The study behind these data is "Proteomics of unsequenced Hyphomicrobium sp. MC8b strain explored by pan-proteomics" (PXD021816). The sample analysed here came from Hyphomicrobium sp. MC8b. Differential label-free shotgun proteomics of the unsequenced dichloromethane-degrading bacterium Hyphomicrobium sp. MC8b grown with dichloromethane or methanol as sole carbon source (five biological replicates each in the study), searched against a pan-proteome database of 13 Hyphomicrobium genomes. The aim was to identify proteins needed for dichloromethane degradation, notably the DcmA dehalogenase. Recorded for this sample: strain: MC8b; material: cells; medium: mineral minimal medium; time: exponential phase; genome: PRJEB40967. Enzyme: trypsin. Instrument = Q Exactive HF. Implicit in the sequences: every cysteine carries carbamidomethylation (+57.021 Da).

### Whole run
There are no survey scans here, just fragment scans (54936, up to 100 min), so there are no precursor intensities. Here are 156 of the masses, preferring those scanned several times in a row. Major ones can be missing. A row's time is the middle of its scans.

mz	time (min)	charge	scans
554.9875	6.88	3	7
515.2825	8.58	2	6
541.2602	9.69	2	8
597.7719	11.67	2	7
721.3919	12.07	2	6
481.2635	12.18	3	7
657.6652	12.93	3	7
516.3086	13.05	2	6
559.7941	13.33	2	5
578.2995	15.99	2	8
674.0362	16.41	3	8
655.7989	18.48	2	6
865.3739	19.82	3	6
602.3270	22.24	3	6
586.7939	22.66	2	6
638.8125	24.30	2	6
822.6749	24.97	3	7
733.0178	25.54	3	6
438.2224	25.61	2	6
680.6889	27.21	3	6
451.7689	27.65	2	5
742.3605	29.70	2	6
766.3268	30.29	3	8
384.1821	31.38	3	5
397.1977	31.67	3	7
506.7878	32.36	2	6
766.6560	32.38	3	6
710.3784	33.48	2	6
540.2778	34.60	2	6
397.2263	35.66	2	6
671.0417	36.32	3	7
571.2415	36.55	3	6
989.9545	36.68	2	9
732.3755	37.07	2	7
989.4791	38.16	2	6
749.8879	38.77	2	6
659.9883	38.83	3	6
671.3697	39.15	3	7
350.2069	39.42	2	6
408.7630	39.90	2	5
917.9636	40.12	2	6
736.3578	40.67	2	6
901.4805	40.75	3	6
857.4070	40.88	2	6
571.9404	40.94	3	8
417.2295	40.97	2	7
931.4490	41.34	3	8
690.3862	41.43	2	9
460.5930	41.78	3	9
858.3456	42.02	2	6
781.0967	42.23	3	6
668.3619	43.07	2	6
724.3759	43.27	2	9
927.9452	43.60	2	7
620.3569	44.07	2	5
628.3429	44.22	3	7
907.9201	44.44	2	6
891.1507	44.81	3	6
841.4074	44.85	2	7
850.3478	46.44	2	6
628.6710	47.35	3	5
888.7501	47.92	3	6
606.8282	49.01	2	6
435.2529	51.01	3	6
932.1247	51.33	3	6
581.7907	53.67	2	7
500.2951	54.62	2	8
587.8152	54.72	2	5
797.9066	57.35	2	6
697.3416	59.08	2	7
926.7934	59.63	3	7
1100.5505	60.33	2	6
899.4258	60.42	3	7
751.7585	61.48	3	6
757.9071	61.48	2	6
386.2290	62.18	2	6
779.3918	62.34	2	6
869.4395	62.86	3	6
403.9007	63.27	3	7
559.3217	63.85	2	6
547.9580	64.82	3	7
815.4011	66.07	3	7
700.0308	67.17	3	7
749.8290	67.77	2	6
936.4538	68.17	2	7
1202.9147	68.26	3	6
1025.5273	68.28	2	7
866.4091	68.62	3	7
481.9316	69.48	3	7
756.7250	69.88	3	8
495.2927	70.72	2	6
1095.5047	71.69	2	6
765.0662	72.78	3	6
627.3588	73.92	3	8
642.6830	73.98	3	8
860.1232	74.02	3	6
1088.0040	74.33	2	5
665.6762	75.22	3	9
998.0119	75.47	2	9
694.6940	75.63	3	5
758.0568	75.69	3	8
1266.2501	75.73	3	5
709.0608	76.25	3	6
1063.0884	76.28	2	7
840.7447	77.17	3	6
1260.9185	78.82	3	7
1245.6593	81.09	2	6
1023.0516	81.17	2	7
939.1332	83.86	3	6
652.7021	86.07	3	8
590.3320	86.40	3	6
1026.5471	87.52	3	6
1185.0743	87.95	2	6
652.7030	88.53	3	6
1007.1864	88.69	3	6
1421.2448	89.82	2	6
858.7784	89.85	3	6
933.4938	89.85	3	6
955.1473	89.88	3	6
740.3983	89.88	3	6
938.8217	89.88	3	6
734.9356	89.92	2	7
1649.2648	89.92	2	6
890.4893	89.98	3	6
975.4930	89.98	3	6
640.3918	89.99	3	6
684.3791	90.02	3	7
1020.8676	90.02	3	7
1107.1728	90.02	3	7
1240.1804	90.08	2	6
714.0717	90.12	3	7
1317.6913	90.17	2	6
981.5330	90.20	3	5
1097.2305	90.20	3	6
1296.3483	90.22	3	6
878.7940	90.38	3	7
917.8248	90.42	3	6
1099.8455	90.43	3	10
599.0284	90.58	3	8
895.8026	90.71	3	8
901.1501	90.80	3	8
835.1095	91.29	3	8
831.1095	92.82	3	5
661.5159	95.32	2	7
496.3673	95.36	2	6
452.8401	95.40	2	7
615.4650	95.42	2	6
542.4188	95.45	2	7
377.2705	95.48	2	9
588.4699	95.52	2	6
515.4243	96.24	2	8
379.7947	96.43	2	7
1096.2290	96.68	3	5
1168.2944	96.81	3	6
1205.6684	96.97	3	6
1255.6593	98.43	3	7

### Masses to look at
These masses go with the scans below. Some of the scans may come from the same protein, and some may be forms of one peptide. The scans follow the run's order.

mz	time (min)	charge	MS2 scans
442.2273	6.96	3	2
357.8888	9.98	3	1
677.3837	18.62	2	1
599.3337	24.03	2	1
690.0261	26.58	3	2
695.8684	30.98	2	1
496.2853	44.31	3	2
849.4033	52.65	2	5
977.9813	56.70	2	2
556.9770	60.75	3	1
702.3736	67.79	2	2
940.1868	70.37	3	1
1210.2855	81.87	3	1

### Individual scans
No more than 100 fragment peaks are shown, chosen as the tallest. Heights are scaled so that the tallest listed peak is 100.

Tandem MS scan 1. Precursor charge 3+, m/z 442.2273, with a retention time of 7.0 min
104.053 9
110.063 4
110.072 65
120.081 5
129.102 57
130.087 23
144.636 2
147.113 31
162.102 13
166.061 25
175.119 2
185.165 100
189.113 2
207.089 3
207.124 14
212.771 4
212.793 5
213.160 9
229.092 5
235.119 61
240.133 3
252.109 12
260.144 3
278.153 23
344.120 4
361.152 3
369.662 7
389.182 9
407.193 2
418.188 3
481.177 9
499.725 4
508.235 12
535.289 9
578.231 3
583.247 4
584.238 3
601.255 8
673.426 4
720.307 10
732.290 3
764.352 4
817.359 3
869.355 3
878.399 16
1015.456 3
Assigned peaks:
  147.113 y1 +K
  278.153 y2 +M
  407.193 y3 +E
  535.289 y4 +K
  764.352 y6 +ND
  878.399 y7 +N
  1015.456 y8 +H
  508.235 y8^2
  213.160 b2 +VI
  129.102 y1-H2O
  130.087 y1-NH3
  260.144 y2-H2O
  389.182 y3-H2O
  499.725 y8-NH3^2
  185.165 a2
  207.124 internal-PH-CO
  229.092 internal-NN
  235.119 internal-PH
  252.109 internal-HN
  344.120 internal-NND
  481.177 internal-HNND
  578.231 internal-PHNND
  104.053 imm M
  110.072 imm H
Assignment: VIPHNNDKEMK, probability 99%
Source protein: Beta sliding clamp (SAMN04488557_0021, A0A1I7MTF9, Hyphomicrobium facile)

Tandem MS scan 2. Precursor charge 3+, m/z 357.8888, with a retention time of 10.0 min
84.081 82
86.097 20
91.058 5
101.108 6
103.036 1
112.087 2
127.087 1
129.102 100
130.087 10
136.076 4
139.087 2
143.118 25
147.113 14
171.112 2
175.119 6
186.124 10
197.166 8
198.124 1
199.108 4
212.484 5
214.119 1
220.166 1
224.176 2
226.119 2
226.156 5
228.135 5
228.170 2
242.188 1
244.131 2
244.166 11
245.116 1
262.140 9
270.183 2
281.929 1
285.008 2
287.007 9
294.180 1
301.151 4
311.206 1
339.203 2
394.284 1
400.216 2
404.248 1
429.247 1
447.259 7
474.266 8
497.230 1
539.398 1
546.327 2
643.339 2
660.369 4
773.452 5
Assigned peaks:
  147.113 y1 +K
  262.140 y2 +D
  447.259 y4 +GK
  546.327 y5 +V
  660.369 y6 +N
  773.452 y7 +L
  171.112 b2 +AV
  129.102 y1-H2O
  130.087 y1-NH3
  244.131 y2-H2O
  245.116 y2-NH3
  429.247 y4-H2O
  643.339 y6-NH3
  394.284 b4-H2O
  143.118 a2
  301.151 internal-GKD
  400.216 internal-VGKD
  84.081 imm K-NH3
  86.097 imm L/I
  101.108 imm K
Assignment: AVKLNVGKDK, probability 99%
Source protein: Beta sliding clamp (SAMN04488557_0021, A0A1I7MTF9, Hyphomicrobium facile)

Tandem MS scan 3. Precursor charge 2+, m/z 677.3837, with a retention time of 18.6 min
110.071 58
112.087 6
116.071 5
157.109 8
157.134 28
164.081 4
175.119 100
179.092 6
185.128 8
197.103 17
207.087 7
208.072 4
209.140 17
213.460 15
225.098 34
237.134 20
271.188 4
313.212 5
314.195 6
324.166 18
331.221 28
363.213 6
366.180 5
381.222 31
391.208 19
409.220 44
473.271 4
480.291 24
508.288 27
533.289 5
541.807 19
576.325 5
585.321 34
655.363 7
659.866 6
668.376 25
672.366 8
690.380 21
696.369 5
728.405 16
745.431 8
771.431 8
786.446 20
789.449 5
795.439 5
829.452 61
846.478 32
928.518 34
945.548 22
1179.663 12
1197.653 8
Assigned peaks:
  175.119 y1 +R
  331.221 y2 +R
  745.431 y6
  846.478 y7 +T
  945.548 y8 +V
  541.807 y9^2 +H
  585.321 y10^2 +S
  185.128 b2 +AL
  409.220 b4 +SH
  508.288 b5 +V
  696.369 b7 +TS
  795.439 b8 +V
  157.109 y1-H2O
  313.212 y2-H2O
  314.195 y2-NH3
  728.405 y6-NH3
  829.452 y7-NH3
  928.518 y8-NH3
  533.289 y9-NH3^2
  391.208 b4-H2O
  157.134 a2
  381.222 a4
  480.291 a5
  668.376 parent-H2O^2
  197.103 internal-SH-CO
  207.087 internal-SH-H2O
  209.140 internal-HV-CO
  225.098 internal-SH
  237.134 internal-HV
  324.166 internal-SHV
  110.071 imm H
  112.087 imm R-NH3
Assignment: ALSHVTSVVERR, probability 99%
Source protein: Beta sliding clamp (SAMN04488557_0021, A0A1I7MTF9, Hyphomicrobium facile)

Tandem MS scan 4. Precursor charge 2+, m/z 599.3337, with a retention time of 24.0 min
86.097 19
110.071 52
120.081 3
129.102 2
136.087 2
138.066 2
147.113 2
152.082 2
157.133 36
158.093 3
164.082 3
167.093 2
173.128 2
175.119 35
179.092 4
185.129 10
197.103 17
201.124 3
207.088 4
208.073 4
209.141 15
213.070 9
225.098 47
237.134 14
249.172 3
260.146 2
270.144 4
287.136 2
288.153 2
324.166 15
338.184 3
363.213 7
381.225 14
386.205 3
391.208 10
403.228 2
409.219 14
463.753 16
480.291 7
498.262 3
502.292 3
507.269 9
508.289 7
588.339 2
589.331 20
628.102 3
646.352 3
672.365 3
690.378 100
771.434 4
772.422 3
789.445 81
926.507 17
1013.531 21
Against scan 3, the neutral mass is about 156.10 Da lighter. The peaks in common include scan 3's b2, b4, b5 and y1. Shifted by that mass, divided by the ion's charge: scan 3's y6 to 589.331 (y5 here), y7 to 690.378 (y6 here), y8 to 789.445 (y7 here), y9^2 to 463.753 (y8^2 here), y10^2 to 507.269 (y9^2 here).
Assigned peaks:
  175.119 y1 +R
  403.228 y3 +VE
  502.292 y4 +V
  589.331 y5 +S
  690.378 y6 +T
  789.445 y7 +V
  926.507 y8 +H
  463.753 y8^2
  1013.531 y9 +S
  507.269 y9^2
  185.129 b2 +AL
  409.219 b4 +SH
  508.289 b5 +V
  158.093 y1-NH3
  287.136 y2-NH3
  386.205 y3-NH3
  672.365 y6-H2O
  771.434 y7-H2O
  772.422 y7-NH3
  498.262 y9-H2O^2
  391.208 b4-H2O
  157.133 a2
  381.225 a4
  480.291 a5
  173.128 internal-LS-CO
  197.103 internal-SH-CO
  201.124 internal-LS
  207.088 internal-SH-H2O
  209.141 internal-HV-CO
  225.098 internal-SH
  237.134 internal-HV
  270.144 internal-VTS-H2O
  288.153 internal-VTS
  324.166 internal-SHV
  338.184 internal-LSH
  86.097 imm L/I
  110.071 imm H
Assignment: ALSHVTSVVER, probability 99%
Source protein: Beta sliding clamp (SAMN04488557_0021, A0A1I7MTF9, Hyphomicrobium facile)

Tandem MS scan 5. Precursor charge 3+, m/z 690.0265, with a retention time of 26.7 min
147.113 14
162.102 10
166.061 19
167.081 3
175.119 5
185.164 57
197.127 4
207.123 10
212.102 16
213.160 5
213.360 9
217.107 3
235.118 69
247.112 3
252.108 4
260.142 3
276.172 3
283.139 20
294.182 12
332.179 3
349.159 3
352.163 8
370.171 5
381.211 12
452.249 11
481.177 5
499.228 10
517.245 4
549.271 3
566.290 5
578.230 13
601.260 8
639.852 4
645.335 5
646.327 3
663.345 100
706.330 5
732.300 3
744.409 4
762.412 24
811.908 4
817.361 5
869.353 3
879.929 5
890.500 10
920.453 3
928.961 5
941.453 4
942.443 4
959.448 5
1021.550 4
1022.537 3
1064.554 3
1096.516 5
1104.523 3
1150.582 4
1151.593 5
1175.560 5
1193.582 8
Against scan 1, the neutral mass is about 743.40 Da heavier. The peaks in common include scan 1's b2 and y1. Shifted by that mass, divided by the ion's charge: that scan's y2 to 1021.550 (y9 here), y3 to 1150.582 (y10 here), y8^2 to 879.929 (y15^2 here).
Assigned peaks:
  147.113 y1 +K
  294.182 y2 +F
  381.211 y3 +S
  452.249 y4 +A
  566.290 y5 +N
  663.345 y6 +P
  332.179 y6^2
  762.412 y7 +V
  890.500 y8 +K
  1021.550 y9 +M
  1150.582 y10 +E
  639.852 y11^2 +K
  879.929 y15^2
  213.160 b2 +VI
  276.172 y2-H2O
  549.271 y5-NH3
  645.335 y6-H2O
  646.327 y6-NH3
  744.409 y7-H2O
  185.164 a2
  197.127 internal-VP
  207.123 internal-PH-CO
  212.102 internal-PN
  235.118 internal-PH
  252.108 internal-HN
  260.142 internal-MK
  283.139 internal-PNA
  349.159 internal-PHN
  370.171 internal-PNAS
  481.177 internal-HNND
  578.230 internal-PHNND
  706.330 internal-PHNNDK
  1151.593 y10 13C
Assignment: VIPHNNDKEMKVPNASFK, probability 99%
Source protein: Beta sliding clamp (SAMN04488557_0021, A0A1I7MTF9, Hyphomicrobium facile)

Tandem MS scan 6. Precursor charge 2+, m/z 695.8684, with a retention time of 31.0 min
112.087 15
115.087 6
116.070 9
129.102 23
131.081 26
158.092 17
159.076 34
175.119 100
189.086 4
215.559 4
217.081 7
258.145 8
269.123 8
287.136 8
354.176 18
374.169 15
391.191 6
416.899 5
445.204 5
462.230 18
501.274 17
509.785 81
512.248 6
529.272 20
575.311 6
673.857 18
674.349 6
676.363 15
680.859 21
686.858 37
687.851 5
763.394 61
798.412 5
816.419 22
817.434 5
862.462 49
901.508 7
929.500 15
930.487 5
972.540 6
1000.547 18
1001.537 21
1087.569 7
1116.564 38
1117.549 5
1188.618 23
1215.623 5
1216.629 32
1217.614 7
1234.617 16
Assigned peaks:
  175.119 y1 +R
  391.191 y3 +SE
  462.230 y4 +A
  575.311 y5 +I
  676.363 y6 +T
  763.394 y7 +S
  862.462 y8 +V
  509.785 y9^2 +R
  159.076 b2 +SA
  258.145 b3 +V
  529.272 b5 +DR
  816.419 b8 +VST
  929.500 b9 +I
  1000.547 b10 +A
  1087.569 b11 +S
  158.092 y1-NH3
  287.136 y2-NH3
  374.169 y3-NH3
  445.204 y4-NH3
  1001.537 y9-NH3
  501.274 y9-NH3^2
  1116.564 y10-NH3
  1215.623 y11-NH3
  512.248 b5-NH3
  798.412 b8-H2O
  131.081 a2
  901.508 a9
  972.540 a10
  686.858 parent-H2O^2
  189.086 internal-ST
  217.081 internal-SE
  112.087 imm R-NH3
Assignment: SAVDRVSTIASER, probability 99%
Source protein: Beta sliding clamp (SAMN04488557_0021, A0A1I7MTF9, Hyphomicrobium facile)

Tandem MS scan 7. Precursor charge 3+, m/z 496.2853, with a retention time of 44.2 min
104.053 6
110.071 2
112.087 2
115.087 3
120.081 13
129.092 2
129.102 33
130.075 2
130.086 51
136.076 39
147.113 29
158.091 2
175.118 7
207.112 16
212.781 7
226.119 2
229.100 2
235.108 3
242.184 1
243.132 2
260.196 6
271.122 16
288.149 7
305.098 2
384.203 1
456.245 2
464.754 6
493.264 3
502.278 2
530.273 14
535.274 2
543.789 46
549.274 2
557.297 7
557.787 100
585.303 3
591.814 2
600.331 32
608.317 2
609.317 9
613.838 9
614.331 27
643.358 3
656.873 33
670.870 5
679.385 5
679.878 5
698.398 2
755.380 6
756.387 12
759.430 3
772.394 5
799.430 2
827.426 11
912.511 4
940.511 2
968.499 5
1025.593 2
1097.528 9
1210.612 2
Assigned peaks:
  147.113 y1 +K
  260.196 y2 +L
  288.149 b2 +MR
  530.273 b4 +LE
  643.358 b5 +I
  772.394 b6 +E
  464.754 b7^2 +R
  493.264 b8^2 +G
  557.787 b9^2 +E
  614.331 b10^2 +L
  670.870 b11^2 +L
  129.102 y1-H2O
  130.086 y1-NH3
  242.184 y2-H2O
  271.122 b2-NH3
  384.203 b3-NH3
  755.380 b6-NH3
  456.245 b7-NH3^2
  968.499 b8-NH3
  549.274 b9-NH3^2
  1210.612 b10-NH3
  502.278 a4
  243.132 internal-LE
  104.053 imm M
  112.087 imm R-NH3
Assignment: MRLEIERGELLK, probability 99%
Source protein: Beta sliding clamp (SAMN04488557_0021, A0A1I7MTF9, Hyphomicrobium facile)

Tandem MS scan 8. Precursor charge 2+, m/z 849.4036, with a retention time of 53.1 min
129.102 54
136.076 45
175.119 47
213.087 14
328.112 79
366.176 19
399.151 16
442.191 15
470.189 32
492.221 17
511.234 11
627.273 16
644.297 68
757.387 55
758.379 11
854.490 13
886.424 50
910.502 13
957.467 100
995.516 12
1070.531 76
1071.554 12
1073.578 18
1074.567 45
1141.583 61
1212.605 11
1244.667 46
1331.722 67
Assigned peaks: none
Assignment: no peptide assigned

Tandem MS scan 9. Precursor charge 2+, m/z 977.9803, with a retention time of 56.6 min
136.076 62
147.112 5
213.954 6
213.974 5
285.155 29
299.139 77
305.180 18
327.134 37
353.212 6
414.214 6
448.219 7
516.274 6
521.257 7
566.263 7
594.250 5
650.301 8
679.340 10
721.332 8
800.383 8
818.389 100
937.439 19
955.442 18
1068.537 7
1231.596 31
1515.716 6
Assigned peaks:
  147.112 y1 +K
  305.180 y3 +GT
  521.257 y5 +TN(deam)
  650.301 y6 +E
  721.332 y7 +A
  818.389 y8 +P
  955.442 y9 +H
  1068.537 y10 +L
  1231.596 y11 +Y
  1515.716 y14 +NGI
  327.134 b2 +YY
  800.383 y8-H2O
  937.439 y9-H2O
  594.250 b5-NH3
  299.139 a2
  285.155 internal-LNG
  414.214 internal-YLH
  448.219 internal-YLNG
  136.076 imm Y
Assignment: YYLNGIYLHPAETN(deam)GTK, probability 98%
Source protein: Beta sliding clamp (SAMN04488557_0021, A0A1I7MTF9, Hyphomicrobium facile)

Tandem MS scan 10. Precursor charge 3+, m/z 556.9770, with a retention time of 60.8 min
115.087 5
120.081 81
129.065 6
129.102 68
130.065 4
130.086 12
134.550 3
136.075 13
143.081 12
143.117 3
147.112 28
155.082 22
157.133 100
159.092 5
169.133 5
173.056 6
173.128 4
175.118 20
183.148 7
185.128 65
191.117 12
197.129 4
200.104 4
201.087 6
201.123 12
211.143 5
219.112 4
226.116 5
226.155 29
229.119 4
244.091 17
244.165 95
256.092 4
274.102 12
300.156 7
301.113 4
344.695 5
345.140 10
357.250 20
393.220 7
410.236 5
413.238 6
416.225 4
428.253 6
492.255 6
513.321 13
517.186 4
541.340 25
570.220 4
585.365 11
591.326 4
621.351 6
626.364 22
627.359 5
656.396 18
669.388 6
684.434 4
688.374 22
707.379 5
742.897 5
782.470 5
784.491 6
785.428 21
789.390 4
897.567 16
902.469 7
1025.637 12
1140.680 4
Assigned peaks: none
Assignment: no peptide assigned

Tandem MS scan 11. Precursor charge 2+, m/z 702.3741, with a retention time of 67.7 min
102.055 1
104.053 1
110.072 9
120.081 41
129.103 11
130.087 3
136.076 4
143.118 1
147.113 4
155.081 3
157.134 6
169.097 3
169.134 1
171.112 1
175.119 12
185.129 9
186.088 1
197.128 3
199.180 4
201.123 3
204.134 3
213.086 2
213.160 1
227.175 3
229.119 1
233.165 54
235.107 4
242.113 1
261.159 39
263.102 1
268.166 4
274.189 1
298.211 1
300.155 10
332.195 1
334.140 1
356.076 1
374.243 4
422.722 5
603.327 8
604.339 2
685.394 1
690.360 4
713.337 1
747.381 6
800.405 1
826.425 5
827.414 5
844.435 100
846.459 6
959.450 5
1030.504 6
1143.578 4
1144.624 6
Assigned peaks:
  175.119 y1 +R
  274.189 y2 +V
  603.327 y5 +PTM
  690.360 y6 +S
  747.381 y7 +G
  844.435 y8 +P
  422.722 y8^2
  959.450 y9 +D
  1030.504 y10 +A
  1143.578 y11 +L
  261.159 b2 +FL
  374.243 b3 +L
  826.425 y8-H2O
  827.414 y8-NH3
  233.165 a2
  155.081 internal-PG
  157.134 internal-LA-CO
  185.129 internal-LA
  199.180 internal-LL-CO
  213.086 internal-DP
  227.175 internal-LL
  242.113 internal-PGS
  298.211 internal-LLA
  300.155 internal-LAD
  104.053 imm M
  120.081 imm F
Assignment: FLLADPGSPTMVR, probability 99%
Source protein: Beta sliding clamp (SAMN04488557_0021, A0A1I7MTF9, Hyphomicrobium facile)

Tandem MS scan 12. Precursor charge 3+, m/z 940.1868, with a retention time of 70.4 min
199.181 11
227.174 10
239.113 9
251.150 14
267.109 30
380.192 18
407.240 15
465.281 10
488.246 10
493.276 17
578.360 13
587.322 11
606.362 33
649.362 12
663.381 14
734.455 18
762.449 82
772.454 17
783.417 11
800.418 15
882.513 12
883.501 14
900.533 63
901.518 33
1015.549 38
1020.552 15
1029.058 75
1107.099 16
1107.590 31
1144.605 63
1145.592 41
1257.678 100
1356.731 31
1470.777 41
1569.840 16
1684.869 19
Assigned peaks:
  772.454 y7
  900.533 y8 +Q
  1015.549 y9 +D
  1144.605 y10 +E
  1257.678 y11 +L
  1356.731 y12 +V
  1470.777 y13 +N
  1569.840 y14 +V
  1684.869 y15 +D
  1029.058 y18^2 +PFK
  1107.099 y20^2 +GV
  227.174 b2 +IL
  493.276 b4 +EH
  606.362 b5 +L
  663.381 b6 +G
  762.449 b7 +V
  882.513 y8-H2O
  883.501 y8-NH3
  1020.552 y18-NH3^2
  199.181 a2
  465.281 a4
  578.360 a5
  734.455 a7
  239.113 internal-EH-CO
  251.150 internal-HL
  267.109 internal-EH
  380.192 internal-LEH
  407.240 internal-HLGV
  488.246 internal-PFKD
Assignment: ILEHLGVPFKDVNVLEDQGIREGIK, probability 99%
Source protein: Glutaredoxin (SAMN04488557_1181, A0A1I7N3A0, Hyphomicrobium facile)

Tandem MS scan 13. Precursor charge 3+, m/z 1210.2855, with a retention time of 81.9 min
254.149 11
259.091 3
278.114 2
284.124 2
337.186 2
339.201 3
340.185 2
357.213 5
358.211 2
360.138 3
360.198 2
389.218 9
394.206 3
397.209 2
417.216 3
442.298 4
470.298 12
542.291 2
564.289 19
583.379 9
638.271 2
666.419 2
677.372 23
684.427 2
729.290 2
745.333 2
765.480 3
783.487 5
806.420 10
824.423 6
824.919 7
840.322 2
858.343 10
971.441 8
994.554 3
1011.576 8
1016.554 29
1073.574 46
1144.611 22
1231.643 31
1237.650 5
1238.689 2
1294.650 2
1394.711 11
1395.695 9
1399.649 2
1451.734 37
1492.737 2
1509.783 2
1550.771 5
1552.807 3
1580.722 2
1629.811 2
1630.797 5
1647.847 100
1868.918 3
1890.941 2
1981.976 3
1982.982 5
Assigned peaks:
  360.198 y3 +NAR
  564.289 y5 +GF
  677.372 y6 +I
  806.420 y7 +E
  1016.554 y9 +PL
  1073.574 y10 +G
  1144.611 y11 +A
  1231.643 y12 +S
  1394.711 y13 +Y
  1451.734 y14 +G
  1550.771 y15 +V
  1647.847 y16 +P
  824.423 y16^2
  357.213 b3 +DKL
  470.298 b4 +I
  583.379 b5 +L
  684.427 b6 +T
  783.487 b7 +V
  1011.576 b9 +NN
  1509.783 b15
  1868.918 b18 +TEE
  1981.976 b19 +I
  1629.811 y16-H2O
  1630.797 y16-NH3
  339.201 b3-H2O
  340.185 b3-NH3
  666.419 b6-H2O
  765.480 b7-H2O
  994.554 b9-NH3
  1552.807 b31-H2O^2
  254.149 internal-PVG
  259.091 internal-EE
  284.124 internal-PEG
  360.138 internal-TEE
  397.209 internal-GPLE
  417.216 internal-PVGY
  824.919 y16^2 13C
  1982.982 b19 13C
Assignment: DKLILTVNNPEGGSATEEIPVGYSAGPLEIGFNAR, probability 99%
Source protein: a variant or close relative of Beta sliding clamp (SAMN04488557_0021, A0A1I7MTF9, Hyphomicrobium facile)

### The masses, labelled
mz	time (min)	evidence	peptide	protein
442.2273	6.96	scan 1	VIPHNNDKEMK	Beta sliding clamp (A0A1I7MTF9)
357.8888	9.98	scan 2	AVKLNVGKDK	Beta sliding clamp (A0A1I7MTF9)
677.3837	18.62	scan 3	ALSHVTSVVERR	Beta sliding clamp (A0A1I7MTF9)
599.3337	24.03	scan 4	ALSHVTSVVER	Beta sliding clamp (A0A1I7MTF9)
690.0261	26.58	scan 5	VIPHNNDKEMKVPNASFK	Beta sliding clamp (A0A1I7MTF9)
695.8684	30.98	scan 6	SAVDRVSTIASER	Beta sliding clamp (A0A1I7MTF9)
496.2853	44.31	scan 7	MRLEIERGELLK	Beta sliding clamp (A0A1I7MTF9)
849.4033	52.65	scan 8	no label	-
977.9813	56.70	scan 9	YYLNGIYLHPAETN(deam)GTK	Beta sliding clamp (A0A1I7MTF9)
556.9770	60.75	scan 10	no label	-
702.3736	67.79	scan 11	FLLADPGSPTMVR	Beta sliding clamp (A0A1I7MTF9)
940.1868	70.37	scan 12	ILEHLGVPFKDVNVLEDQGIREGIK	Glutaredoxin (A0A1I7N3A0)
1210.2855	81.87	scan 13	DKLILTVNNPEGGSATEEIPVGYSAGPLEIGFNAR	a variant or close relative of Beta sliding clamp (A0A1I7MTF9)

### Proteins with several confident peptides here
- Scans 1, 2, 3, 4, 5, 6, 7, 9, 11 and 13: 10 peptides of Beta sliding clamp (SAMN04488557_0021, A0A1I7MTF9, Hyphomicrobium facile) or of its close relatives.